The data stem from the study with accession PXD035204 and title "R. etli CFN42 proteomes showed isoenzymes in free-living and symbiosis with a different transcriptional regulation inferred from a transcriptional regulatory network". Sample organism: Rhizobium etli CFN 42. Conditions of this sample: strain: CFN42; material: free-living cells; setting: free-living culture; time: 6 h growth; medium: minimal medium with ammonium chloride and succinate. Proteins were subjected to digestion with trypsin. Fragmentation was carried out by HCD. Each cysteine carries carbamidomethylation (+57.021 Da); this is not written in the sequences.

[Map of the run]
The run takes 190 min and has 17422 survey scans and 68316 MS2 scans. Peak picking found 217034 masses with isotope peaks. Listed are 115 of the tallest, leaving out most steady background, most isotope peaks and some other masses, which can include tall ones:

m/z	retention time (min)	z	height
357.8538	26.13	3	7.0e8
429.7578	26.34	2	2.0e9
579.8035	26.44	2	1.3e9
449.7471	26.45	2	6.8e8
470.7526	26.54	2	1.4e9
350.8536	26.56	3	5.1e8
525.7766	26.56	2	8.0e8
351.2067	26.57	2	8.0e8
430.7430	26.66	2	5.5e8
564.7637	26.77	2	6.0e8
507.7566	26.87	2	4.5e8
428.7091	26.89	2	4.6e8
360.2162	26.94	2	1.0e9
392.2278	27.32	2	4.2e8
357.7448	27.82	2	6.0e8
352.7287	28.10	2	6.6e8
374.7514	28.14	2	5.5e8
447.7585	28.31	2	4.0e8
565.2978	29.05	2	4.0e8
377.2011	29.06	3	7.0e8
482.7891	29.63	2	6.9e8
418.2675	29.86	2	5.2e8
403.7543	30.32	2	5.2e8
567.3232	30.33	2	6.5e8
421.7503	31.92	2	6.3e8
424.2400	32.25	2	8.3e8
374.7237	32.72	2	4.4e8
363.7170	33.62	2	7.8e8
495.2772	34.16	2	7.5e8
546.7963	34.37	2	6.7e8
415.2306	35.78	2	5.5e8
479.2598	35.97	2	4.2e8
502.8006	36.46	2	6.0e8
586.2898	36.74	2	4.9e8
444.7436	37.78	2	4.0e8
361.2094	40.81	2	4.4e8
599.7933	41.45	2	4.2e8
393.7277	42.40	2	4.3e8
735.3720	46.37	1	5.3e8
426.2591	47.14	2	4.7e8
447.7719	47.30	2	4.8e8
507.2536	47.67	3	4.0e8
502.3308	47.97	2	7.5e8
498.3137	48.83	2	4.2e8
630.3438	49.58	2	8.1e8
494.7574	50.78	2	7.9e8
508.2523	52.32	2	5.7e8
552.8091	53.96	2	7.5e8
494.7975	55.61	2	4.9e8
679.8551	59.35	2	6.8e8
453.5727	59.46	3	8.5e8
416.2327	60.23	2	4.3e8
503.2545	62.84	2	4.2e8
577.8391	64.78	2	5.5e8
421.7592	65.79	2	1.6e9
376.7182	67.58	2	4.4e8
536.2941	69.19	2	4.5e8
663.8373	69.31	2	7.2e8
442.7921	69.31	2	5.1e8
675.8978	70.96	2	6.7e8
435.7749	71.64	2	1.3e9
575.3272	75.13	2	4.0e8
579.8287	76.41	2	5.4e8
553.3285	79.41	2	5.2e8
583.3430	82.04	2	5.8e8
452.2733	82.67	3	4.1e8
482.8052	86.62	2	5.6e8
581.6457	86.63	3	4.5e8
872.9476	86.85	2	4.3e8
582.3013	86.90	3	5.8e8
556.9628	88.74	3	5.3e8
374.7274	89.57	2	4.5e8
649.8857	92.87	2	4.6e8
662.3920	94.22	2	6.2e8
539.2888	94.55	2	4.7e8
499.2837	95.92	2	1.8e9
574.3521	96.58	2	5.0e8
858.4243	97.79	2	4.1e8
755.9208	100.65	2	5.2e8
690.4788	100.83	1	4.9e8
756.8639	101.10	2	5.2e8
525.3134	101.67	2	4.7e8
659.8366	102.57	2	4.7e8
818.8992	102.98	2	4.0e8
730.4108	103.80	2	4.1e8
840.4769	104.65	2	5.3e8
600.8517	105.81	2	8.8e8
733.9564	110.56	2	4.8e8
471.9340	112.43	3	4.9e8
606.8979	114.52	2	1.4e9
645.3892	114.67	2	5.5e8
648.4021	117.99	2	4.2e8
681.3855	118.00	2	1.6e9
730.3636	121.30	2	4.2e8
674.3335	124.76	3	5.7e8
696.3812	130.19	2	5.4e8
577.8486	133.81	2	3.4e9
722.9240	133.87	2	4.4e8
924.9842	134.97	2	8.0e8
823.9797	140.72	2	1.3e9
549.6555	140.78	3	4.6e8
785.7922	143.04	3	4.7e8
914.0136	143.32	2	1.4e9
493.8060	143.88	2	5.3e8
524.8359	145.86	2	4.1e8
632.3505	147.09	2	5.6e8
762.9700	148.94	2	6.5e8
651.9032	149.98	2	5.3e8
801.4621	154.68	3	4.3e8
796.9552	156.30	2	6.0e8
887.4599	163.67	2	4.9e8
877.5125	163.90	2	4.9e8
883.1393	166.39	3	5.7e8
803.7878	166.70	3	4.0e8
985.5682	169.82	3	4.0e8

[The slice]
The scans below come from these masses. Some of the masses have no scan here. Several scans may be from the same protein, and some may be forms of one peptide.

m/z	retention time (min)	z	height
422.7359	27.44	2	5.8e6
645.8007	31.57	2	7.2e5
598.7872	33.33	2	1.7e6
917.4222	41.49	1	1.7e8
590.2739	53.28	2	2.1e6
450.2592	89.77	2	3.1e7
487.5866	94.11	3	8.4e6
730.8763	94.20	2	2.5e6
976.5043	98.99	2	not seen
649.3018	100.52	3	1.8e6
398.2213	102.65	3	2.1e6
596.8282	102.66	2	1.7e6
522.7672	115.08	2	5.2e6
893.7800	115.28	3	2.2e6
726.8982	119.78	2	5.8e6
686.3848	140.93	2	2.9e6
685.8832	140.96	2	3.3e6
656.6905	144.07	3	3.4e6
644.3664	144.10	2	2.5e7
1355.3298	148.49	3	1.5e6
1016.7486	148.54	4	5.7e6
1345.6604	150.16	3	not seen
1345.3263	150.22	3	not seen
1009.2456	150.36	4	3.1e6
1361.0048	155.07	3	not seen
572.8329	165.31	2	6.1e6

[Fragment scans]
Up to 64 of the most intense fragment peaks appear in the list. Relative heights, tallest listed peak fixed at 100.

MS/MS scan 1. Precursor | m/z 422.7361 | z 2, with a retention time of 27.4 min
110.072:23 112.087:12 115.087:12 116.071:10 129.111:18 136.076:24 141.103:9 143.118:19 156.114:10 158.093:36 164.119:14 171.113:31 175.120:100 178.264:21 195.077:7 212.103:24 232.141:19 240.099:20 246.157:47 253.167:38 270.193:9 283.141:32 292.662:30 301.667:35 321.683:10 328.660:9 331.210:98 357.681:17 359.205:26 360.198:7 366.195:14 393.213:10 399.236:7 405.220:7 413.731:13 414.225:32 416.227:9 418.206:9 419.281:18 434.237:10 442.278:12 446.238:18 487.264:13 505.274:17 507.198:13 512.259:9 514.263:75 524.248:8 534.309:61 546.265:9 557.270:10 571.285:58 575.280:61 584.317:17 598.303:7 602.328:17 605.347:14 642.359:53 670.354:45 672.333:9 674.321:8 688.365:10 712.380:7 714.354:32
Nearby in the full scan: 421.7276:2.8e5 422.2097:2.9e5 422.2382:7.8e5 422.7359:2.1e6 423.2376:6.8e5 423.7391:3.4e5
Annotation: 175.120 (y1) | 331.210 (y3) | 446.238 (y4) | 575.280 (y5) | 366.195 (y6²⁺) | 270.193 (b2) | 399.236 (b3) | 514.263 (b4) | 571.285 (b5) | 670.354 (b6) | 158.093 (y1-NH3) | 557.270 (y5-H2O) | 714.354 (y6-NH3) | 357.681 (y6-NH3²⁺) | 253.167 (b2-NH3) | 642.359 (a6) | 413.731 (prec-H2O²⁺) | 414.225 (prec-NH3²⁺) | 112.087 (imm(R-NH3))
ID: LREDGVR (almost certain, 99%)
Protein: Coenzyme A biosynthesis bifunctional protein CoaBC (dfp, Q2KDC2)

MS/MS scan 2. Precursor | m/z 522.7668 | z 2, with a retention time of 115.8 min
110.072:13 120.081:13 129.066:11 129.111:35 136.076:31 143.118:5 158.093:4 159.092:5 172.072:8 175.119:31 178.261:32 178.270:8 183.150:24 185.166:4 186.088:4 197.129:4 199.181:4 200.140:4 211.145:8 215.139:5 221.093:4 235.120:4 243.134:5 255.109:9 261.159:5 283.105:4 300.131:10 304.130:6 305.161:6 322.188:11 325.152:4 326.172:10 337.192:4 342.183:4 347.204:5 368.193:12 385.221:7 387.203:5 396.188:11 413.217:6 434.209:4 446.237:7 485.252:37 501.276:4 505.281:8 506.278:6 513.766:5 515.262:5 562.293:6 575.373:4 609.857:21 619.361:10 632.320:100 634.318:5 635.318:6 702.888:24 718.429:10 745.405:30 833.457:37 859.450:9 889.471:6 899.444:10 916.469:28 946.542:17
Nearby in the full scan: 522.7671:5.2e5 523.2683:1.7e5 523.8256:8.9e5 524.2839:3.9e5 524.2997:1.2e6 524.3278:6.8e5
Annotation: 175.119 (y1) | 322.188 (y2) | 485.252 (y3) | 632.320 (y4) | 745.405 (y5) | 859.450 (y6) | 916.469 (y7) | 129.066 (b2) | 186.088 (b3) | 300.131 (b4) | 413.217 (b5) | 305.161 (y2-NH3) | 899.444 (y7-NH3) | 283.105 (b4-NH3) | 396.188 (b5-NH3) | 158.093 (a3) | 385.221 (a5) | 513.766 (prec-H2O²⁺) | 172.072 (int(GN)) | 261.159 (int(IF)) | 120.081 (imm(F)) | 136.076 (imm(Y))
ID: GAGNIFYFR (almost certain, 99%)
Protein: Trehalosemaltose utilization protein (thuAch, Q2K566)

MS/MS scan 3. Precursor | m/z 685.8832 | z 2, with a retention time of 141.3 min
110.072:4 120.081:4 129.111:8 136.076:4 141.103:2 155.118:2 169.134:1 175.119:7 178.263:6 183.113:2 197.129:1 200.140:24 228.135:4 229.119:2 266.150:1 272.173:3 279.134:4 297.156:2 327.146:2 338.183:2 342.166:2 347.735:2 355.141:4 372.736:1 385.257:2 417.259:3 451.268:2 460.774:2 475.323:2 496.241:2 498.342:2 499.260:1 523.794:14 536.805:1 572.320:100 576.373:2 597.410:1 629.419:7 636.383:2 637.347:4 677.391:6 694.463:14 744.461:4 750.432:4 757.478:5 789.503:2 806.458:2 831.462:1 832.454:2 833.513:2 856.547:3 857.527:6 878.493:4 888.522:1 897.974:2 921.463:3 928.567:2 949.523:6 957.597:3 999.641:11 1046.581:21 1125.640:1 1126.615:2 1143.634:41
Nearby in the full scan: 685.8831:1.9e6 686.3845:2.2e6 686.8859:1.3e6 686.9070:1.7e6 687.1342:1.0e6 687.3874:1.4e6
Annotation: 175.119 (y1) | 338.183 (y2) | 451.268 (y3) | 637.347 (y4) | 750.432 (y5) | 878.493 (y6) | 949.523 (y7) | 1046.581 (y8) | 523.794 (y8²⁺) | 1143.634 (y9) | 572.320 (y9²⁺) | 228.135 (b2) | 1126.615 (y9-NH3) | 200.140 (a2) | 266.150 (int(PPA)) | 297.156 (int(PAQ)) | 136.076 (imm(Y))
ID: NIPPAQLWIYR (almost certain, 99%)
Protein: Probable phosphatidylethanolamine N-methyltransferase/phosphatidyl-N-methylethanolamineN-methyltransferase protein (RHE_CH00316, Q2KDE8)

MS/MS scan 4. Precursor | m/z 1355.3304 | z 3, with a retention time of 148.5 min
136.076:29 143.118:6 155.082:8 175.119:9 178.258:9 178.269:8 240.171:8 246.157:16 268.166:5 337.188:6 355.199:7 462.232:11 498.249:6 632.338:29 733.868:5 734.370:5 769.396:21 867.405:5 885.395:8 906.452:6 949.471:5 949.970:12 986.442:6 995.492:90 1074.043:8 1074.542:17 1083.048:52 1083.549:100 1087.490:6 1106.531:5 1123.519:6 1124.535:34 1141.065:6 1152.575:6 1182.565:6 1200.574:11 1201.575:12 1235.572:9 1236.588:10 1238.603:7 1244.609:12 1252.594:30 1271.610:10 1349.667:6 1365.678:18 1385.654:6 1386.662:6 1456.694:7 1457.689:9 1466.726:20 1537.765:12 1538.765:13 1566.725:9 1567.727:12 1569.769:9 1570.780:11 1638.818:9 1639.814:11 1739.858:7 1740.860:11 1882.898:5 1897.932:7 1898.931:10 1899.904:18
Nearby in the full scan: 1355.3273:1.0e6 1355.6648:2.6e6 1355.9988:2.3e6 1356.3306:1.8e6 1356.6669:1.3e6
Annotation: 175.119 (y1) | 246.157 (y2) | 462.232 (y4) | 632.338 (y6) | 769.396 (y7) | 995.492 (y9) | 498.249 (y9²⁺) | 1124.535 (y10) | 1252.594 (y11) | 1365.678 (y12) | 1466.726 (y13) | 733.868 (y13²⁺) | 1537.765 (y14) | 1638.818 (y15) | 1739.858 (y16) | 1897.932 (y18) | 949.471 (y18²⁺) | 1083.048 (y21²⁺) | 885.395 (b8) | 986.442 (b9) | 1087.490 (b10) | 1200.574 (b11) | 1271.610 (b12) | 1385.654 (b13) | 1456.694 (b14) | 1569.769 (b15) | 1899.904 (b18) | 1106.531 (y10-H2O) | 1235.572 (y11-NH3) | 1074.043 (y21-H2O²⁺) | 1074.542 (y21-NH3²⁺) | 1182.565 (b11-H2O) | 143.118 (a2) | 155.082 (int(PG)) | 268.166 (int(PGI)) | 355.199 (int(PGIS)) | 136.076 (imm(Y)) | 734.370 (y13²⁺+i) | 949.970 (y18²⁺+i) | 1083.549 (y21²⁺+i) | 1201.575 (b11+i) | 1386.662 (b13+i) | 1457.689 (b14+i) | 1538.765 (y14+i) | 1570.780 (b15+i) | 1639.814 (y15+i) | 1740.860 (y16+i) | 1898.931 (y18+i)
ID: GIYPEGMHTTIANALNTDPGISATTATLQEPEHGLSEAR (almost certain, 98%)
Protein: Trehalosemaltose utilization protein (thuAch, Q2K566)

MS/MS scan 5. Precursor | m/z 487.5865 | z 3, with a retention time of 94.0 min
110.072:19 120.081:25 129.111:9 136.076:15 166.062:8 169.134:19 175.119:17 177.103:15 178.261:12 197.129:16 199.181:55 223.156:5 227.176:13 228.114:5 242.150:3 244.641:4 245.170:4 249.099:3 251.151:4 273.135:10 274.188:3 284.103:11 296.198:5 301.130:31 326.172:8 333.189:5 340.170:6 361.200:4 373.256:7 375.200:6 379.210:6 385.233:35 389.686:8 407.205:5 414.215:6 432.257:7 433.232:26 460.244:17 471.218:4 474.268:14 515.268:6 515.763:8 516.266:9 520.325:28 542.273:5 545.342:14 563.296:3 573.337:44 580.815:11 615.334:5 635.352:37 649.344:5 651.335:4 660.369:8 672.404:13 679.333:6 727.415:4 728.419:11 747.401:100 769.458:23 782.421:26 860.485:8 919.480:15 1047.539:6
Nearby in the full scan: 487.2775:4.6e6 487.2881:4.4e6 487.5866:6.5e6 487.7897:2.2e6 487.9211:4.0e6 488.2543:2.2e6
Annotation: 175.119 (y1) | 274.188 (y2) | 373.256 (y3) | 520.325 (y4) | 635.352 (y5) | 782.421 (y6) | 919.480 (y7) | 460.244 (y7²⁺) | 1047.539 (y8) | 580.815 (y9²⁺) | 649.344 (y10²⁺) | 433.232 (y10³⁺) | 301.130 (b2) | 414.215 (b3) | 542.273 (b4) | 679.333 (b5) | 340.170 (b5²⁺) | 471.218 (b7²⁺) | 515.268 (y8-H2O²⁺) | 515.763 (y8-NH3²⁺) | 273.135 (a2) | 651.335 (a5) | 379.210 (int(HIQ)) | 516.266 (int(HIQH)) | 110.072 (imm(H)) | 120.081 (imm(F)) | 136.076 (imm(Y))
ID: YHIQHFDFVVR (almost certain, 99%)
Protein: Probable phosphatidylethanolamine N-methyltransferase/phosphatidyl-N-methylethanolamineN-methyltransferase protein (RHE_CH00316, Q2KDE8)
Likely interfering peptide: LISDLVSAR, charge 2, m/z 487.29; its peaks: 227.176 (b2) | 333.189 (y3) | 432.257 (y4) | 545.342 (y5) | 660.369 (y6) | 728.419 (b7) | 747.401 (y7) | 860.485 (y8)

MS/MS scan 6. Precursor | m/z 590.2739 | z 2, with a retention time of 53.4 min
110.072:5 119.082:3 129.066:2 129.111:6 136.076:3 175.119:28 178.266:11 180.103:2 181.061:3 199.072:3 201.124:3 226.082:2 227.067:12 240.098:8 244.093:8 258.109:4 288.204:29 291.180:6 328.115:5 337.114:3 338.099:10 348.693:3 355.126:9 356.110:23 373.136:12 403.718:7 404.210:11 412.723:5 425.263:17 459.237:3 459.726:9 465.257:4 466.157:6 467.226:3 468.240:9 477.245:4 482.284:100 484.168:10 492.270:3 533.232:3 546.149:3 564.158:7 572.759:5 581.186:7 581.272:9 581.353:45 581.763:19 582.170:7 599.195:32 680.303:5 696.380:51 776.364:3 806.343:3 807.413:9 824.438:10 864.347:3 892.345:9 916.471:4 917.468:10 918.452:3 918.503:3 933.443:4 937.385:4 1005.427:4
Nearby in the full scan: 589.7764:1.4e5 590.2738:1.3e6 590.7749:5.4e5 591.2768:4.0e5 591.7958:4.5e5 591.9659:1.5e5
Annotation: 175.119 (y1) | 288.204 (y2) | 425.263 (y3) | 482.284 (y4) | 581.353 (y5) | 291.180 (y5²⁺) | 696.380 (y6) | 348.693 (y6²⁺) | 824.438 (y7) | 412.723 (y7²⁺) | 477.245 (y8²⁺) | 227.067 (b2) | 356.110 (b3) | 484.168 (b4) | 599.195 (b5) | 892.345 (b8) | 1005.427 (b9) | 465.257 (y4-NH3) | 807.413 (y7-NH3) | 403.718 (y7-H2O²⁺) | 404.210 (y7-NH3²⁺) | 468.240 (y8-H2O²⁺) | 338.099 (b3-H2O) | 466.157 (b4-H2O) | 581.186 (b5-H2O) | 582.170 (b5-NH3) | 199.072 (a2) | 328.115 (a3) | 864.347 (a8) | 581.272 (prec-H2O²⁺) | 581.763 (prec-NH3²⁺) | 240.098 (int(EQ-H2O)) | 244.093 (int(QD)) | 258.109 (int(EQ)) | 355.126 (int(DEQ-H2O)) | 373.136 (int(DEQ)) | 110.072 (imm(H))
ID: [-17.0265]-QDEQDVGHIR (almost certain, 99%)
Protein: Coenzyme A biosynthesis bifunctional protein CoaBC (dfp, Q2KDC2)

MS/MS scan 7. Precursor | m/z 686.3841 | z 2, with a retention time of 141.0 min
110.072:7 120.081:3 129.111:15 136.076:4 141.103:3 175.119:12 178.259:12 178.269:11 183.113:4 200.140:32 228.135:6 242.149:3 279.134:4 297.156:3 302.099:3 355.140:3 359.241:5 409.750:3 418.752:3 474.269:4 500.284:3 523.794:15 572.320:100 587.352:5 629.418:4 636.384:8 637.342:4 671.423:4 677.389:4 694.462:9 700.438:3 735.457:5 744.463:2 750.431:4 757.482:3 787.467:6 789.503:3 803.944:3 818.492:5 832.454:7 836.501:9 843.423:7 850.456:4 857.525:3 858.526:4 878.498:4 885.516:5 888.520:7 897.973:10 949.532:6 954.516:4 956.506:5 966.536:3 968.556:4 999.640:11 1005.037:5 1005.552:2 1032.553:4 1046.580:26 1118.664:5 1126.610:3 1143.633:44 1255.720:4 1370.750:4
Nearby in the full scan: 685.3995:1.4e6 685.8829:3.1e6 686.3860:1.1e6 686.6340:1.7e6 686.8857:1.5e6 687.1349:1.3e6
Annotation: 175.119 (y1) | 637.342 (y4) | 750.431 (y5) | 878.498 (y6) | 949.532 (y7) | 1046.580 (y8) | 523.794 (y8²⁺) | 1143.633 (y9) | 572.320 (y9²⁺) | 228.135 (b2) | 1126.610 (y9-NH3) | 200.140 (a2) | 242.149 (int(QL)) | 297.156 (int(PAQ)) | 136.076 (imm(Y))
ID: NIPPAQLWIYR at M+1 (almost certain, 99%)
Protein: Probable phosphatidylethanolamine N-methyltransferase/phosphatidyl-N-methylethanolamineN-methyltransferase protein (RHE_CH00316, Q2KDE8)

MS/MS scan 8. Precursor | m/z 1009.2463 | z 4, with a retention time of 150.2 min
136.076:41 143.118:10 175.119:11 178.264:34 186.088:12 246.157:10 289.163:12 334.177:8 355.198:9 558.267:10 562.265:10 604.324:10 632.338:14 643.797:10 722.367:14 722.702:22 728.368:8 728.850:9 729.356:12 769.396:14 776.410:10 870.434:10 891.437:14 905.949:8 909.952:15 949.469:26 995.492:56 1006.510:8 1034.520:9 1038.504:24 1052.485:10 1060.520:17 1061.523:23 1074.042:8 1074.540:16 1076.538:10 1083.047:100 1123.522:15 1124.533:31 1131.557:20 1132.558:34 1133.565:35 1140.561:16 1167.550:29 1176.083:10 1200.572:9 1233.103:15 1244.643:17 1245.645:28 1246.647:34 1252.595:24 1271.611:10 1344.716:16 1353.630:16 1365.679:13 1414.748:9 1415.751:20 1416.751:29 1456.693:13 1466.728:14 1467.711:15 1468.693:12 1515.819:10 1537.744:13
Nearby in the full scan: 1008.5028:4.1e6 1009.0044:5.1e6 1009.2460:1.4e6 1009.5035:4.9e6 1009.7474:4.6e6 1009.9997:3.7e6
Annotation: 175.119 (y1) | 246.157 (y2) | 632.338 (y6) | 769.396 (y7) | 995.492 (y9) | 1124.533 (y10) | 1252.595 (y11) | 1365.679 (y12) | 1466.728 (y13) | 870.434 (y16²⁺) | 905.949 (y17²⁺) | 949.469 (y18²⁺) | 1034.520 (y20²⁺) | 1083.047 (y21²⁺) | 722.367 (y21³⁺) | 1140.561 (y22²⁺) | 1176.083 (y23²⁺) | 1233.103 (y24²⁺) | 334.177 (b3) | 1200.572 (b11) | 1271.611 (b12) | 1456.693 (b14) | 728.850 (b14²⁺) | 1074.042 (y21-H2O²⁺) | 1074.540 (y21-NH3²⁺) | 1131.557 (y22-H2O²⁺) | 1060.520 (b21-NH3²⁺) | 143.118 (a2) | 186.088 (int(AN)) | 355.198 (int(PGIS)) | 136.076 (imm(Y)) | 722.702 (y21³⁺+i) | 729.356 (b14²⁺+i)
ID: GIYPEGMHTTIANALNADPGISATTATLQEPEHGLSEAR (almost certain, 99%)
Protein: a variant or close relative of Trehalosemaltose utilization protein (thuAch, Q2K566)
Likely interfering peptide: MGEGQVAVIAGFQGLGPDNR, charge 2, m/z 1008.51; its peaks: 289.163 (y2) | 558.267 (y5) | 728.368 (y7) | 1244.643 (y12) | 1414.748 (y14)

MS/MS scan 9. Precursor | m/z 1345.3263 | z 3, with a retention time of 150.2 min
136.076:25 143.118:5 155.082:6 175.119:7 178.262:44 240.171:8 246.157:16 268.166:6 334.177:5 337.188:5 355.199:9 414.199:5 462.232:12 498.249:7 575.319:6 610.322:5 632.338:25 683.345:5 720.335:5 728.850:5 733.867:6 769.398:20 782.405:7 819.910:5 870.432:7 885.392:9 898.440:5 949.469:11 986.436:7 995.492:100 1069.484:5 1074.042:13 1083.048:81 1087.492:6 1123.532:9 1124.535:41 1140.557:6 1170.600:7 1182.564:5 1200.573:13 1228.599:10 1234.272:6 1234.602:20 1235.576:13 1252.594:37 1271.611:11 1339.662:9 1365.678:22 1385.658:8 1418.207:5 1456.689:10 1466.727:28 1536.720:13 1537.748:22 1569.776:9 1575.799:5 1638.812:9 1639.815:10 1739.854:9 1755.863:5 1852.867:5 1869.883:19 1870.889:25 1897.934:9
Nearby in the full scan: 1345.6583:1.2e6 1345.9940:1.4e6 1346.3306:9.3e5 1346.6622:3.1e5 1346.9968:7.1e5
The same neutral mass as scan 8, in a different charge state and at about the same time. Recurring here: scan 8's y10, y11, y12, y13, y16²⁺, y18²⁺, y21²⁺ and y22²⁺.
Annotation: 175.119 (y1) | 246.157 (y2) | 462.232 (y4) | 575.319 (y5) | 632.338 (y6) | 769.398 (y7) | 898.440 (y8) | 995.492 (y9) | 498.249 (y9²⁺) | 1124.535 (y10) | 1252.594 (y11) | 1365.678 (y12) | 683.345 (y12²⁺) | 1466.727 (y13) | 733.867 (y13²⁺) | 1638.812 (y15) | 819.910 (y15²⁺) | 1739.854 (y16) | 870.432 (y16²⁺) | 1897.934 (y18) | 949.469 (y18²⁺) | 1083.048 (y21²⁺) | 1140.557 (y22²⁺) | 1234.272 (y36³⁺) | 334.177 (b3) | 885.392 (b8) | 986.436 (b9) | 1087.492 (b10) | 1200.573 (b11) | 1271.611 (b12) | 1385.658 (b13) | 1456.689 (b14) | 728.850 (b14²⁺) | 1569.776 (b15) | 1869.883 (b18) | 1235.576 (y11-NH3) | 1074.042 (y21-H2O²⁺) | 1069.484 (b10-H2O) | 1182.564 (b11-H2O) | 720.335 (b14-NH3²⁺) | 1852.867 (b18-NH3) | 143.118 (a2) | 1339.662 (prec-NH3³⁺) | 155.082 (int(PG)) | 268.166 (int(PGI)) | 355.199 (int(PGIS)) | 414.199 (int(LNAD)) | 136.076 (imm(Y)) | 1234.602 (y36³⁺+i) | 1639.815 (y15+i) | 1870.889 (b18+i)
ID: GIYPEGMHTTIANALNADPGISATTATLQEPEHGLSEAR (almost certain, 99%)
Protein: a variant or close relative of Trehalosemaltose utilization protein (thuAch, Q2K566)

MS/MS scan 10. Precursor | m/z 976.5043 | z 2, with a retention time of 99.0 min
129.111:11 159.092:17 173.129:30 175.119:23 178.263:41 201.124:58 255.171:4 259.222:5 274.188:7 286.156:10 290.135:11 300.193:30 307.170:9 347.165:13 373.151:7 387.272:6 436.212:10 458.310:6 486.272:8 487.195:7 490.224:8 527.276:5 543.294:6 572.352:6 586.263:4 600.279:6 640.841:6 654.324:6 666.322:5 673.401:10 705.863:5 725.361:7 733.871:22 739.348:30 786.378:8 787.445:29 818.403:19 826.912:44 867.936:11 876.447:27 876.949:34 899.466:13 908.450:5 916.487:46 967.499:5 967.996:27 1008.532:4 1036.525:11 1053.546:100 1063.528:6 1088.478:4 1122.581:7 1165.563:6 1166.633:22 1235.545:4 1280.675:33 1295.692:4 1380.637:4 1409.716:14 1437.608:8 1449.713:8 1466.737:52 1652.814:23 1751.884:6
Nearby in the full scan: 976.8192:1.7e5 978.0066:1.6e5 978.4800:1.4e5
Annotation: 175.119 (y1) | 274.188 (y2) | 387.272 (y3) | 458.310 (y4) | 572.352 (y5) | 673.401 (y6) | 787.445 (y7) | 916.487 (y8) | 1053.546 (y9) | 527.276 (y9²⁺) | 1166.633 (y10) | 1280.675 (y11) | 640.841 (y11²⁺) | 1409.716 (y12) | 1466.737 (y13) | 733.871 (y13²⁺) | 1652.814 (y14) | 826.912 (y14²⁺) | 1751.884 (y15) | 876.447 (y15²⁺) | 201.124 (b2) | 300.193 (b3) | 486.272 (b4) | 543.294 (b5) | 786.378 (b7) | 899.466 (b8) | 1036.525 (b9) | 1165.563 (b10) | 1449.713 (y13-NH3) | 725.361 (y13-NH3²⁺) | 818.403 (y14-NH3²⁺) | 867.936 (y15-NH3²⁺) | 654.324 (b6-H2O) | 173.129 (a2) | 1008.532 (a9) | 967.499 (prec-H2O²⁺) | 967.996 (prec-NH3²⁺) | 286.156 (int(VW)) | 373.151 (int(WGE)) | 487.195 (int(WGEN)) | 159.092 (imm(W)) | 876.949 (y15²⁺+i)
ID: TVVWGENIHENTNAIVR (almost certain, 99%)
Protein: Trehalosemaltose utilization protein (thuAch, Q2K566)

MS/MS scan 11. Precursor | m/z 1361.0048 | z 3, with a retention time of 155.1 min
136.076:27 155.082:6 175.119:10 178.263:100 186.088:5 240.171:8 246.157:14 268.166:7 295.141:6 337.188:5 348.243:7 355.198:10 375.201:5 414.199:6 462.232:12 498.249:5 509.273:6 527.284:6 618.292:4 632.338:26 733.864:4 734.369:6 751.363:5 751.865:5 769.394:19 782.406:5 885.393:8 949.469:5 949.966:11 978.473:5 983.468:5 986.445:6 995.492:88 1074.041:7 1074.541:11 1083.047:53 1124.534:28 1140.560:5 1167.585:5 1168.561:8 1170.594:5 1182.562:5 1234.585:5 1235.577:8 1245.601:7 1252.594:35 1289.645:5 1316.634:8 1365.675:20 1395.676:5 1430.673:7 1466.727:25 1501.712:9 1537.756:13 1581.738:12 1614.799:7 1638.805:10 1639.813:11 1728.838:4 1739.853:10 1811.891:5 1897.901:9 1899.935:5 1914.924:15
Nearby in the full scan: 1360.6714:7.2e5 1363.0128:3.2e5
Annotation: 175.119 (y1) | 246.157 (y2) | 375.201 (y3) | 462.232 (y4) | 632.338 (y6) | 769.394 (y7) | 995.492 (y9) | 498.249 (y9²⁺) | 1124.534 (y10) | 1252.594 (y11) | 1365.675 (y12) | 1466.727 (y13) | 733.864 (y13²⁺) | 1537.756 (y14) | 1638.805 (y15) | 1739.853 (y16) | 949.469 (y18²⁺) | 1083.047 (y21²⁺) | 1140.560 (y22²⁺) | 978.473 (y9-NH3) | 1234.585 (y11-H2O) | 1235.577 (y11-NH3) | 618.292 (y11-NH3²⁺) | 1074.041 (y21-H2O²⁺) | 1074.541 (y21-NH3²⁺) | 1182.562 (y23-NH3²⁺) | 155.082 (int(PG)) | 186.088 (int(AN)) | 268.166 (int(PGI)) | 355.198 (int(PGIS)) | 527.284 (int(PGISAT)) | 136.076 (imm(Y)) | 734.369 (y13²⁺+i) | 949.966 (y18²⁺+i) | 1639.813 (y15+i)
ID: GIYPEGM[+15.9949]HTTIANALNTDPGISATTATLQEPEHGLSEAR at M+1 (more likely than not, 75%); GIYPEGM[+15.9949]HTTIANALN[+0.9840]TDPGISATTATLQEPEHGLSEAR (less likely, 5%)
Protein: Trehalosemaltose utilization protein (thuAch, Q2K566), if the peptide is right

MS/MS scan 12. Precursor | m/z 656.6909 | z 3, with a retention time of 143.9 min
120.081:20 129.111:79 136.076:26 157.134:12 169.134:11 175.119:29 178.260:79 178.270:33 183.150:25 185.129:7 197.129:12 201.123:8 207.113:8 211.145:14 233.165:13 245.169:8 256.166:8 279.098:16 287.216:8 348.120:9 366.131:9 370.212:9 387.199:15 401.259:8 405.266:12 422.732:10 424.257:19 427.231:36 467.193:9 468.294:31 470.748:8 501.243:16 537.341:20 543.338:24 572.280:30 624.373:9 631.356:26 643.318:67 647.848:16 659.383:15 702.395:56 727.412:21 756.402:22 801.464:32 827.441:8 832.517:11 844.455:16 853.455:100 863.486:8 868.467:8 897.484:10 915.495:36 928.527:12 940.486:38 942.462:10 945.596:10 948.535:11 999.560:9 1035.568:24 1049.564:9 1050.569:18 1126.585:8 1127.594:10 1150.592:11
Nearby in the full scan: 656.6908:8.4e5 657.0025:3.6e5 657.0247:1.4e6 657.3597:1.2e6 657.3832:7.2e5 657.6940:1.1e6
Annotation: 175.119 (y1) | 387.199 (y3) | 501.243 (y4) | 572.280 (y5) | 643.318 (y6) | 756.402 (y7) | 853.455 (y8) | 427.231 (y8²⁺) | 940.486 (y9) | 470.748 (y9²⁺) | 197.129 (b2) | 424.257 (b4) | 537.341 (b5) | 624.373 (b6) | 844.455 (b8) | 915.495 (b9) | 1035.568 (y10-H2O) | 897.484 (b9-H2O) | 169.134 (a2) | 157.134 (int(AI-CO)) | 183.150 (int(PI-CO)) | 185.129 (int(AI)) | 201.123 (int(IS)) | 211.145 (int(PI)) | 256.166 (int(IAA)) | 370.212 (int(IAAN)) | 136.076 (imm(Y))
ID: PVVQISYGAISPIAANPDR (almost certain, 99%)
Protein: Probable phosphatidylethanolamine N-methyltransferase/phosphatidyl-N-methylethanolamineN-methyltransferase protein (RHE_CH00316, Q2KDE8)

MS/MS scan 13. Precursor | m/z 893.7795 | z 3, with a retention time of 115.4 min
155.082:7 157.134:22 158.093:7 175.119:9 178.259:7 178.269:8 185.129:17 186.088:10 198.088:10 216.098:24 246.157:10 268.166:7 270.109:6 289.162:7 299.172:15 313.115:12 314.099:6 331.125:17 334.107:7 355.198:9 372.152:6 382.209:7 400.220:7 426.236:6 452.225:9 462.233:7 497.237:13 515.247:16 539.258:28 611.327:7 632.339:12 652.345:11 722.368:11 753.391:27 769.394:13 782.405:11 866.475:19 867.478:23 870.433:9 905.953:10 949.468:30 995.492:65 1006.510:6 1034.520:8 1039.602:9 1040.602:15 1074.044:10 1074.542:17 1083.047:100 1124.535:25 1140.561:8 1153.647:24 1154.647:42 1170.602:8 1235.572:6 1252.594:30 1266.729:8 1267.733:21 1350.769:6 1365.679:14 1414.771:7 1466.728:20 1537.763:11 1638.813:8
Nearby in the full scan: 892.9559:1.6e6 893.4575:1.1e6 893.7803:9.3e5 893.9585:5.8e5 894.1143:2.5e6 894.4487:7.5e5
Against scan 4, the neutral mass is about 1384.65 Da lighter. The peaks in common include scan 4's y10, y11, y12, y13, y14, y15, y18²⁺ and y21²⁺. Moved by the same mass: scan 4's b18 to 515.247 (b5 here).
Annotation: 175.119 (y1) | 246.157 (y2) | 462.233 (y4) | 632.339 (y6) | 769.394 (y7) | 995.492 (y9) | 1124.535 (y10) | 1252.594 (y11) | 1365.679 (y12) | 1466.728 (y13) | 1537.763 (y14) | 1638.813 (y15) | 870.433 (y16²⁺) | 905.953 (y17²⁺) | 949.468 (y18²⁺) | 1034.520 (y20²⁺) | 1083.047 (y21²⁺) | 1140.561 (y22²⁺) | 185.129 (b2) | 299.172 (b3) | 400.220 (b4) | 515.247 (b5) | 782.405 (b8) | 158.093 (y1-NH3) | 1235.572 (y11-NH3) | 1074.044 (y21-H2O²⁺) | 1074.542 (y21-NH3²⁺) | 382.209 (b4-H2O) | 497.237 (b5-H2O) | 157.134 (a2) | 155.082 (int(PG)) | 198.088 (int(NT-H2O)) | 216.098 (int(NT)) | 268.166 (int(PGI)) | 270.109 (int(DPG)) | 313.115 (int(NTD-H2O)) | 331.125 (int(NTD)) | 355.198 (int(PGIS)) | 426.236 (int(PGISA))
ID: ALNTDPGISATTATLQEPEHGLSEAR (almost certain, 99%)
Protein: Trehalosemaltose utilization protein (thuAch, Q2K566)

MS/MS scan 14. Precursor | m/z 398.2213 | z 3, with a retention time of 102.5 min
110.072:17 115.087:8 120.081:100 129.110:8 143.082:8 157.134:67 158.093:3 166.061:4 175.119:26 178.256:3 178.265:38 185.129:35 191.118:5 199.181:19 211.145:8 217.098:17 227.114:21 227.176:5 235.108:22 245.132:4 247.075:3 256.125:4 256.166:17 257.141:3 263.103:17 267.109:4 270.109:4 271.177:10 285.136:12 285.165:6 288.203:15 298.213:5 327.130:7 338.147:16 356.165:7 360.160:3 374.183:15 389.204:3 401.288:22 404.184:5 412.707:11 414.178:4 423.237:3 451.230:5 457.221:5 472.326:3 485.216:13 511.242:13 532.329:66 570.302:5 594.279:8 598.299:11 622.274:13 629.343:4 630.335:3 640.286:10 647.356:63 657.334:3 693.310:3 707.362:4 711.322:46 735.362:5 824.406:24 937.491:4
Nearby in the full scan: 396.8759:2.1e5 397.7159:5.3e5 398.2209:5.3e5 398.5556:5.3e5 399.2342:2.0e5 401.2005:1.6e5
Annotation: 227.114 (y2) | 374.183 (y3) | 511.242 (y4) | 256.125 (y4²⁺) | 640.286 (y5) | 711.322 (y6) | 356.165 (y6²⁺) | 824.406 (y7) | 412.707 (y7²⁺) | 937.491 (y8) | 185.129 (b2) | 256.166 (b3) | 622.274 (y5-H2O) | 693.310 (y6-H2O) | 157.134 (a2) | 115.087 (int(AA-CO)) | 143.082 (int(AA)) | 199.181 (int(LI-CO)) | 227.176 (int(LI)) | 257.141 (int(HF-CO)) | 267.109 (int(EH)) | 285.136 (int(HF)) | 298.213 (int(ALI)) | 338.147 (int(AEH)) | 414.178 (int(EHF)) | 451.230 (int(IAEH)) | 485.216 (int(AEHF)) | 110.072 (imm(H)) | 120.081 (imm(F))
ID: LAALIAEHFHA (almost certain, 99%)
Protein: Coenzyme A biosynthesis bifunctional protein CoaBC (dfp, Q2KDC2)

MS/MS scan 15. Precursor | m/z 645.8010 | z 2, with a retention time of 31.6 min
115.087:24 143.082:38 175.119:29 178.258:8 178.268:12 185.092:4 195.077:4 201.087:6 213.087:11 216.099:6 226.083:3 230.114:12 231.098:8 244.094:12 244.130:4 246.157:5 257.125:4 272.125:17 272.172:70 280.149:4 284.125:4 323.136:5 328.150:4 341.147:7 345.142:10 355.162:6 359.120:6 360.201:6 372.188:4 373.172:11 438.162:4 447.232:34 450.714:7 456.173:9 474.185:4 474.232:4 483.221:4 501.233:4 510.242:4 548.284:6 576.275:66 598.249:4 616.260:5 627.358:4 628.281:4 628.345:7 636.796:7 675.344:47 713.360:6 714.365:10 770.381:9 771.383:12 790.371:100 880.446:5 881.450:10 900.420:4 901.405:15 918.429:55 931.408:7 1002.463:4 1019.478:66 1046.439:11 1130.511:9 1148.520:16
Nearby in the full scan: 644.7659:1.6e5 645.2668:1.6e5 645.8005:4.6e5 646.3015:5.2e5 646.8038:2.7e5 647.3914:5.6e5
Annotation: 175.119 (y1) | 246.157 (y2) | 360.201 (y3) | 447.232 (y4) | 576.275 (y5) | 675.344 (y6) | 790.371 (y7) | 918.429 (y8) | 1019.478 (y9) | 510.242 (y9²⁺) | 1148.520 (y10) | 143.082 (b2) | 272.125 (b3) | 373.172 (b4) | 501.233 (b5) | 616.260 (b6) | 931.408 (b9) | 900.420 (y8-H2O) | 901.405 (y8-NH3) | 450.714 (y8-H2O²⁺) | 1130.511 (y10-H2O) | 355.162 (b4-H2O) | 483.221 (b5-H2O) | 598.249 (b6-H2O) | 115.087 (a2) | 244.130 (a3) | 636.796 (prec-H2O²⁺) | 201.087 (int(AE)) | 213.087 (int(ET-H2O)) | 216.099 (int(QD-CO)) | 230.114 (int(TQ)) | 231.098 (int(ET)) | 244.094 (int(QD)) | 345.142 (int(TQD)) | 474.185 (int(ETQD))
ID: AAETQDVESNAR (almost certain, 99%)
Protein: Coenzyme A biosynthesis bifunctional protein CoaBC (dfp, Q2KDC2)

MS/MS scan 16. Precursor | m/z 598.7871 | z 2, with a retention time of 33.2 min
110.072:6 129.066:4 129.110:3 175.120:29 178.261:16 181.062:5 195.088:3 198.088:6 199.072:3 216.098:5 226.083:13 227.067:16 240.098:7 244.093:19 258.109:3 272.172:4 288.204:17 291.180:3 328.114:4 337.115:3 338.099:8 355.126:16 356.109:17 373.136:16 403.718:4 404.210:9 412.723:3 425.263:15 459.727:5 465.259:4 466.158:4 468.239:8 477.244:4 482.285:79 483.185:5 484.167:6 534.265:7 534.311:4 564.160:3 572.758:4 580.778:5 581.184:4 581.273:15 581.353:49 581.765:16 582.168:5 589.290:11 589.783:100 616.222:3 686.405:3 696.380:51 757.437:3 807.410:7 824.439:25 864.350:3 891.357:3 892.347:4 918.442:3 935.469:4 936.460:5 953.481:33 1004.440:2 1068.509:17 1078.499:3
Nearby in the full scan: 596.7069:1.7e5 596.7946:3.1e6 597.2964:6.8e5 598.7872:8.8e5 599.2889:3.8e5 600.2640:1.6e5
Compared with scan 6, the neutral mass is about 17.03 Da heavier. Shared peaks include scan 6's y3, y4, y5, y5²⁺, y6, y7, y7²⁺ and y8²⁺. Moved by the same mass: scan 6's b2 to 244.093, b3 to 373.136, b5 to 616.222.
Annotation: 175.120 (y1) | 288.204 (y2) | 425.263 (y3) | 482.285 (y4) | 581.353 (y5) | 291.180 (y5²⁺) | 696.380 (y6) | 824.439 (y7) | 412.723 (y7²⁺) | 953.481 (y8) | 477.244 (y8²⁺) | 1068.509 (y9) | 244.093 (b2) | 373.136 (b3) | 616.222 (b5) | 465.259 (y4-NH3) | 807.410 (y7-NH3) | 403.718 (y7-H2O²⁺) | 404.210 (y7-NH3²⁺) | 935.469 (y8-H2O) | 936.460 (y8-NH3) | 468.239 (y8-H2O²⁺) | 226.083 (b2-H2O) | 227.067 (b2-NH3) | 355.126 (b3-H2O) | 356.109 (b3-NH3) | 483.185 (b4-H2O) | 484.167 (b4-NH3) | 891.357 (b8-H2O) | 892.347 (b8-NH3) | 1004.440 (b9-H2O) | 216.098 (a2) | 589.783 (prec-H2O²⁺) | 195.088 (int(GH)) | 240.098 (int(EQ-H2O)) | 258.109 (int(EQ)) | 110.072 (imm(H))
ID: QDEQDVGHIR (almost certain, 99%)
Protein: Coenzyme A biosynthesis bifunctional protein CoaBC (dfp, Q2KDC2)

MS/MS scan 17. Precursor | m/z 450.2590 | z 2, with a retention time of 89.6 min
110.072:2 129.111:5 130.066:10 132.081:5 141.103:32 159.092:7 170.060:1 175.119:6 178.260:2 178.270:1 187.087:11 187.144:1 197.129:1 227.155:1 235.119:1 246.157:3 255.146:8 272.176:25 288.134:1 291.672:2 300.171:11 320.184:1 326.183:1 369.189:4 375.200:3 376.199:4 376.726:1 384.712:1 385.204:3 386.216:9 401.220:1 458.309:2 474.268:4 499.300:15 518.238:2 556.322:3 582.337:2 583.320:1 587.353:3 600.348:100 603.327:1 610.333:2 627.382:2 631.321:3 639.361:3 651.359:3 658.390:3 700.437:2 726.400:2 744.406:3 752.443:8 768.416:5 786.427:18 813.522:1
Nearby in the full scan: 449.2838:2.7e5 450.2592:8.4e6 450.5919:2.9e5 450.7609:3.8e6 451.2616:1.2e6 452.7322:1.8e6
Annotation: 175.119 (y1) | 272.176 (y2) | 386.216 (y3) | 499.300 (y4) | 600.348 (y5) | 786.427 (y6) | 300.171 (b2) | 401.220 (b3) | 255.146 (y2-NH3) | 369.189 (y3-NH3) | 582.337 (y5-H2O) | 583.320 (y5-NH3) | 291.672 (y5-H2O²⁺) | 768.416 (y6-H2O) | 384.712 (y6-H2O²⁺) | 385.204 (y6-NH3²⁺) | 610.333 (b5-H2O) | 288.134 (int(WT)) | 159.092 (imm(W))
ID: LWTINPR (almost certain, 99%)
Protein: Trehalosemaltose utilization protein (thuAch, Q2K566)

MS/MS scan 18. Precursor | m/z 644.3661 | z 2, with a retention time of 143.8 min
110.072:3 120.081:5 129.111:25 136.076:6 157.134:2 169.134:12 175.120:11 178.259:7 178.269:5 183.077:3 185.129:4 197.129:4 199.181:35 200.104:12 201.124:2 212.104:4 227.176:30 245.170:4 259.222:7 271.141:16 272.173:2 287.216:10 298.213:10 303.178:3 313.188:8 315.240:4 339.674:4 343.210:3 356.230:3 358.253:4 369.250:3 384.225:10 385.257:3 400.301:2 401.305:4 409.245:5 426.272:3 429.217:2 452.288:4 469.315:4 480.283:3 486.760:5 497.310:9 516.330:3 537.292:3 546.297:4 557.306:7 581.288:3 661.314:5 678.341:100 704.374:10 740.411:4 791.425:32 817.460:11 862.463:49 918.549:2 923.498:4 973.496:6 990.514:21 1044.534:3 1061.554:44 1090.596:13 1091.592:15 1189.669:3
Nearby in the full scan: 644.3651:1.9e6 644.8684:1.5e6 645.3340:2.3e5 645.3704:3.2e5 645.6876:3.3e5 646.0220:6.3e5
Annotation: 175.120 (y1) | 303.178 (y2) | 581.288 (y4) | 678.341 (y5) | 339.674 (y5²⁺) | 791.425 (y6) | 862.463 (y7) | 990.514 (y8) | 1061.554 (y9) | 227.176 (b2) | 298.213 (b3) | 426.272 (b4) | 497.310 (b5) | 661.314 (y5-NH3) | 973.496 (y8-NH3) | 1044.534 (y9-NH3) | 409.245 (b4-NH3) | 480.283 (b5-NH3) | 199.181 (a2) | 469.315 (a5) | 157.134 (int(LA-CO)) | 185.129 (int(LA)) | 200.104 (int(AQ)) | 271.141 (int(AQA)) | 313.188 (int(LAQ)) | 384.225 (int(LAQA)) | 120.081 (imm(F))
ID: LLAQALPFMQR (almost certain, 99%)
Protein: Acetylglutamate kinase (argB, Q2KD36)

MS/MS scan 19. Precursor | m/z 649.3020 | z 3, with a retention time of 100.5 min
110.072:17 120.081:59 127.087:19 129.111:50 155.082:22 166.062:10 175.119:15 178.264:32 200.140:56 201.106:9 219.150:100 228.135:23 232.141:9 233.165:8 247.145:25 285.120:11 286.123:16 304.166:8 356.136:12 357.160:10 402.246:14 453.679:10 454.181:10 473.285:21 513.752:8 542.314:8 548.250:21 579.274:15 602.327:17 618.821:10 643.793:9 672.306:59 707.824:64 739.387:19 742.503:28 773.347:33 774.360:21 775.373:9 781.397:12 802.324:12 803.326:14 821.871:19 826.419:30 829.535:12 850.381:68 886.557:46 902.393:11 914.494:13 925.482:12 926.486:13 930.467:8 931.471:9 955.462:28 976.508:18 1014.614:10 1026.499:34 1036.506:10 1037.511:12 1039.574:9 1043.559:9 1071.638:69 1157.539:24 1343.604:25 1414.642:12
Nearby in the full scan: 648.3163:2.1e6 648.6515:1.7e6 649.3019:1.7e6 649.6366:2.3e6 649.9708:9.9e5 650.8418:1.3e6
Annotation: 175.119 (y1) | 232.141 (y2) | 402.246 (y4) | 473.285 (y5) | 602.327 (y6) | 739.387 (y7) | 826.419 (y8) | 955.462 (y9) | 1026.499 (y10) | 513.752 (y10²⁺) | 1157.539 (y11) | 579.274 (y11²⁺) | 643.793 (y12²⁺) | 1343.604 (y13) | 672.306 (y13²⁺) | 1414.642 (y14) | 707.824 (y14²⁺) | 773.347 (y15²⁺) | 821.871 (y16²⁺) | 548.250 (y16³⁺) | 850.381 (y17²⁺) | 247.145 (b2) | 304.166 (b3) | 902.393 (b9-H2O) | 219.150 (a2) | 127.087 (int(GP-CO)) | 155.082 (int(GP)) | 228.135 (int(GLG)) | 286.123 (int(GPM)) | 357.160 (int(GPMA)) | 110.072 (imm(H)) | 120.081 (imm(F))
ID: FVGPMAGEMAESHEAGLGR (almost certain, 99%)
Protein: Coenzyme A biosynthesis bifunctional protein CoaBC (dfp, Q2KDC2)

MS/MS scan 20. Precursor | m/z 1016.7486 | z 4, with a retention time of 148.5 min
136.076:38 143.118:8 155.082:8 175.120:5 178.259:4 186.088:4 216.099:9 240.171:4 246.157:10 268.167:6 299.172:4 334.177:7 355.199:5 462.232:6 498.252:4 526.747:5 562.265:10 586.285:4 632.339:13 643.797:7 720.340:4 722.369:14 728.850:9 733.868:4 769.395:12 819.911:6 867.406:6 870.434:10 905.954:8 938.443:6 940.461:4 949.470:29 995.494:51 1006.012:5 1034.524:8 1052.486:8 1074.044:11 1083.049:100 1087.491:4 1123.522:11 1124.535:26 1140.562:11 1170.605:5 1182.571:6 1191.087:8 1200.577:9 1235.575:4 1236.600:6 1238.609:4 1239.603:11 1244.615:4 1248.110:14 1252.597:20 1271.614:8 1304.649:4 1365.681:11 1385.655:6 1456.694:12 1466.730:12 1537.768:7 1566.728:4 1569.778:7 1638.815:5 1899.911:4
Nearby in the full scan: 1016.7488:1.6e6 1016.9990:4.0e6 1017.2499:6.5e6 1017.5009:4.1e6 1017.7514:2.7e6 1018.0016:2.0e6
The same neutral mass as scan 4, in a different charge state and at about the same time. The peaks in common include scan 4's y11, y12, y13, y13²⁺, y14, y15, y18²⁺ and y21²⁺.
Annotation: 175.120 (y1) | 246.157 (y2) | 462.232 (y4) | 632.339 (y6) | 769.395 (y7) | 995.494 (y9) | 498.252 (y9²⁺) | 1124.535 (y10) | 1252.597 (y11) | 1365.681 (y12) | 1466.730 (y13) | 733.868 (y13²⁺) | 1537.768 (y14) | 1638.815 (y15) | 819.911 (y15²⁺) | 870.434 (y16²⁺) | 905.954 (y17²⁺) | 949.470 (y18²⁺) | 1006.012 (y19²⁺) | 1034.524 (y20²⁺) | 1083.049 (y21²⁺) | 722.369 (y21³⁺) | 1140.562 (y22²⁺) | 1191.087 (y23²⁺) | 1248.110 (y24²⁺) | 1304.649 (y25²⁺) | 334.177 (b3) | 1087.491 (b10) | 1200.577 (b11) | 1271.614 (b12) | 1385.655 (b13) | 1456.694 (b14) | 728.850 (b14²⁺) | 1569.778 (b15) | 1899.911 (b18) | 1235.575 (y11-NH3) | 940.461 (y18-H2O²⁺) | 1074.044 (y21-H2O²⁺) | 1239.603 (y24-NH3²⁺) | 1182.571 (b11-H2O) | 720.340 (b14-NH3²⁺) | 143.118 (a2) | 155.082 (int(PG)) | 186.088 (int(AN)) | 216.099 (int(NT)) | 268.167 (int(PGI)) | 299.172 (int(IAN)) | 355.199 (int(PGIS)) | 136.076 (imm(Y))
ID: GIYPEGMHTTIANALNTDPGISATTATLQEPEHGLSEAR (almost certain, 99%)
Protein: Trehalosemaltose utilization protein (thuAch, Q2K566)

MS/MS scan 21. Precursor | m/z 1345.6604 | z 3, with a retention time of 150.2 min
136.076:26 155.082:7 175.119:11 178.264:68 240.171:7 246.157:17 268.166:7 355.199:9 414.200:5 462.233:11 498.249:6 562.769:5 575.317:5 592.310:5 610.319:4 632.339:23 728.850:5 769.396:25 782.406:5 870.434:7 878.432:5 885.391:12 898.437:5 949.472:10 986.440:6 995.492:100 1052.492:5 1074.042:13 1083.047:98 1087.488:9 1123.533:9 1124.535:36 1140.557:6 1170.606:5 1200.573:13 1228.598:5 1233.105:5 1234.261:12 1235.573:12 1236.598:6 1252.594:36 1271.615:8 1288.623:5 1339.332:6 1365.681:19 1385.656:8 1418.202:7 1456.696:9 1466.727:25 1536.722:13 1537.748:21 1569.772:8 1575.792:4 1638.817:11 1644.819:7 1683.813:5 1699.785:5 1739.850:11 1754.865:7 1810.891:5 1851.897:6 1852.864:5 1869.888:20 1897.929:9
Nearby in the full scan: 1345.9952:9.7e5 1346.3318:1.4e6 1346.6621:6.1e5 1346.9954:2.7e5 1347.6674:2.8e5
Annotation: 175.119 (y1) | 246.157 (y2) | 462.233 (y4) | 575.317 (y5) | 632.339 (y6) | 769.396 (y7) | 898.437 (y8) | 995.492 (y9) | 498.249 (y9²⁺) | 1124.535 (y10) | 562.769 (y10²⁺) | 1252.594 (y11) | 1365.681 (y12) | 1466.727 (y13) | 1537.748 (y14) | 1638.817 (y15) | 1739.850 (y16) | 870.434 (y16²⁺) | 1810.891 (y17) | 1897.929 (y18) | 949.472 (y18²⁺) | 1083.047 (y21²⁺) | 1140.557 (y22²⁺) | 1233.105 (y24²⁺) | 1288.623 (y37³⁺) | 885.391 (b8) | 986.440 (b9) | 1087.488 (b10) | 1200.573 (b11) | 1271.615 (b12) | 1385.656 (b13) | 1456.696 (b14) | 728.850 (b14²⁺) | 1569.772 (b15) | 1683.813 (b16) | 1754.865 (b17) | 1869.888 (b18) | 1235.573 (y11-NH3) | 1074.042 (y21-H2O²⁺) | 1851.897 (b18-H2O) | 1852.864 (b18-NH3) | 1339.332 (prec-H2O³⁺) | 155.082 (int(PG)) | 268.166 (int(PGI)) | 355.199 (int(PGIS)) | 414.200 (int(LNAD)) | 136.076 (imm(Y))
ID: GIYPEGMHTTIANALNADPGISATTATLQEPEHGLSEAR at M+1 (almost certain, 99%)
Protein: a variant or close relative of Trehalosemaltose utilization protein (thuAch, Q2K566)

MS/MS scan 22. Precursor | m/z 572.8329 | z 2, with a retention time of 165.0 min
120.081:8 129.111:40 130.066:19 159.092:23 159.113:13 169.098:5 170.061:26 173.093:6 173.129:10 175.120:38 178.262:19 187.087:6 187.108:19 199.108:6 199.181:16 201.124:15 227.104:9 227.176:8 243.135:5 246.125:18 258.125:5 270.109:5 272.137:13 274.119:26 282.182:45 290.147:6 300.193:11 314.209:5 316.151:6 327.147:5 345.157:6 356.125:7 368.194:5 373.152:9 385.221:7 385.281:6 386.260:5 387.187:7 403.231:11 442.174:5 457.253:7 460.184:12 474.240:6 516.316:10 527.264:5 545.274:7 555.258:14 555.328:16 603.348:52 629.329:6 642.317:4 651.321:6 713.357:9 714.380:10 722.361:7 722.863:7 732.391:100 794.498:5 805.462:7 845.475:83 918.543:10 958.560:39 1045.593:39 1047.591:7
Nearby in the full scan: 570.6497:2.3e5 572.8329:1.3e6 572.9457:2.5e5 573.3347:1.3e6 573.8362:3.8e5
Annotation: 175.120 (y1) | 290.147 (y2) | 403.231 (y3) | 516.316 (y4) | 603.348 (y5) | 732.391 (y6) | 845.475 (y7) | 958.560 (y8) | 1045.593 (y9) | 187.108 (b2) | 300.193 (b3) | 272.137 (y2-H2O) | 385.221 (y3-H2O) | 714.380 (y6-H2O) | 169.098 (b2-H2O) | 282.182 (b3-H2O) | 159.113 (a2) | 173.129 (int(SL-CO)) | 199.181 (int(LL-CO)) | 201.124 (int(SL)) | 227.176 (int(LL)) | 243.135 (int(LE)) | 314.209 (int(SLL))
ID: VSLLESLLDR (almost certain, 99%)
Protein: Probable phosphatidylethanolamine N-methyltransferase/phosphatidyl-N-methylethanolamineN-methyltransferase protein (RHE_CH00316, Q2KDE8)

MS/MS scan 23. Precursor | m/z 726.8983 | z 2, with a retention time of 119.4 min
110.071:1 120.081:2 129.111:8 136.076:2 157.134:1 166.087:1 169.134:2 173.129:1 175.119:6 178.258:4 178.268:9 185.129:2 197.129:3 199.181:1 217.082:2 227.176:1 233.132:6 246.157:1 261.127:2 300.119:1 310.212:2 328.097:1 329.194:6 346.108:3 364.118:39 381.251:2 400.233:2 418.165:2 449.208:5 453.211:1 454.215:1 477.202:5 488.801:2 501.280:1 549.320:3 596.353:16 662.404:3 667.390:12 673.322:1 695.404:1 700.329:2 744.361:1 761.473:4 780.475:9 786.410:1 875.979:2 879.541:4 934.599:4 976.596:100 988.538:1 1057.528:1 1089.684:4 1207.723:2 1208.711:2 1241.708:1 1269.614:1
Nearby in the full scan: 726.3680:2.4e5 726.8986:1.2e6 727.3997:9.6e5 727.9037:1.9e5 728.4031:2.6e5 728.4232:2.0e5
Annotation: 175.119 (y1) | 329.194 (y3) | 400.233 (y4) | 596.353 (y6) | 667.390 (y7) | 780.475 (y8) | 879.541 (y9) | 976.596 (y10) | 488.801 (y10²⁺) | 1089.684 (y11) | 217.082 (b2) | 364.118 (b3) | 477.202 (b4) | 673.322 (b6) | 786.410 (b7) | 300.119 (b3-CH4SO) | 346.108 (b3-H2O) | 449.208 (a4) | 157.134 (int(IA-CO)) | 169.134 (int(PV-CO)) | 185.129 (int(IA)) | 197.129 (int(PV)) | 233.132 (int(M[+15.9949]I-CO)) | 261.127 (int(M[+15.9949]I)) | 310.212 (int(IPV)) | 381.251 (int(PVIA))
ID: SEM[+15.9949]IPVIAPVAPGR (almost certain, 99%)
Protein: Acetylglutamate kinase (argB, Q2KD36)

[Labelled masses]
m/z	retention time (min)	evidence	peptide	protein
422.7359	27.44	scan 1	LREDGVR	dfp
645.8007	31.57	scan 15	AAETQDVESNAR	dfp
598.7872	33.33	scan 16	QDEQDVGHIR	dfp
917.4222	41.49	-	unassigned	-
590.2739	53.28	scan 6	[-17.0265]-QDEQDVGHIR	dfp
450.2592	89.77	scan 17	LWTINPR	thuAch
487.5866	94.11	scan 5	YHIQHFDFVVR	Probable phosphatidylethanolamine N-methyltransferase/phosphatidyl-N-methylethanolamineN-methyltransferase protein (Q2KDE8)
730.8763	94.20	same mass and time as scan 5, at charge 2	YHIQHFDFVVR	Probable phosphatidylethanolamine N-methyltransferase/phosphatidyl-N-methylethanolamineN-methyltransferase protein (Q2KDE8)
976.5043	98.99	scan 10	TVVWGENIHENTNAIVR	thuAch
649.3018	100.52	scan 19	FVGPMAGEMAESHEAGLGR	dfp
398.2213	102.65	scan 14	LAALIAEHFHA	dfp
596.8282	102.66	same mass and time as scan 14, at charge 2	LAALIAEHFHA	dfp
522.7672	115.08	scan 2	GAGNIFYFR	thuAch
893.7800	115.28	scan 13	ALNTDPGISATTATLQEPEHGLSEAR	thuAch
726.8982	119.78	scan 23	SEM[+15.9949]IPVIAPVAPGR	argB
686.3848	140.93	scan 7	NIPPAQLWIYR at M+1	Probable phosphatidylethanolamine N-methyltransferase/phosphatidyl-N-methylethanolamineN-methyltransferase protein (Q2KDE8)
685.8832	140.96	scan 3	NIPPAQLWIYR	Probable phosphatidylethanolamine N-methyltransferase/phosphatidyl-N-methylethanolamineN-methyltransferase protein (Q2KDE8)
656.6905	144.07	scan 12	PVVQISYGAISPIAANPDR	Probable phosphatidylethanolamine N-methyltransferase/phosphatidyl-N-methylethanolamineN-methyltransferase protein (Q2KDE8)
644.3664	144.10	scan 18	LLAQALPFMQR	argB
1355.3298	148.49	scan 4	GIYPEGMHTTIANALNTDPGISATTATLQEPEHGLSEAR	thuAch
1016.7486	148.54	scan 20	GIYPEGMHTTIANALNTDPGISATTATLQEPEHGLSEAR	thuAch
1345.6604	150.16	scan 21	GIYPEGMHTTIANALNADPGISATTATLQEPEHGLSEAR at M+1	a variant or close relative of thuAch
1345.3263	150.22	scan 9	GIYPEGMHTTIANALNADPGISATTATLQEPEHGLSEAR	a variant or close relative of thuAch
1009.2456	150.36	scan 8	GIYPEGMHTTIANALNADPGISATTATLQEPEHGLSEAR	a variant or close relative of thuAch
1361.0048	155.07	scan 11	GIYPEGM[+15.9949]HTTIANALNTDPGISATTATLQEPEHGLSEAR at M+1 (uncertain)	thuAch, if the peptide is right
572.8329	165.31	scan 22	VSLLESLLDR	Probable phosphatidylethanolamine N-methyltransferase/phosphatidyl-N-methylethanolamineN-methyltransferase protein (Q2KDE8)

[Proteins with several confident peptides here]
- Scans 1, 6, 14, 15, 16 and 19: 5 peptides of Coenzyme A biosynthesis bifunctional protein CoaBC (dfp, Q2KDC2). These scans cover residues 68-77, 141-166, 328-339 and 392-402 of its 402 residues.
- Scans 2, 4, 8, 9, 10, 13, 17, 20 and 21: 6 peptides of Trehalosemaltose utilization protein (thuAch, Q2K566) or of its close relatives. Scan 11 may belong here too.
- Scans 3, 5, 7, 12 and 22: 4 peptides of Probable phosphatidylethanolamine N-methyltransferase/phosphatidyl-N-methylethanolamineN-methyltransferase protein (RHE_CH00316, Q2KDE8). These scans cover residues 142-151 and 157-197 of its 199 residues.
- Scans 18 and 23: 2 peptides of Acetylglutamate kinase (argB, Q2KD36). These scans cover residues 12-22 and 174-187 of its 295 residues.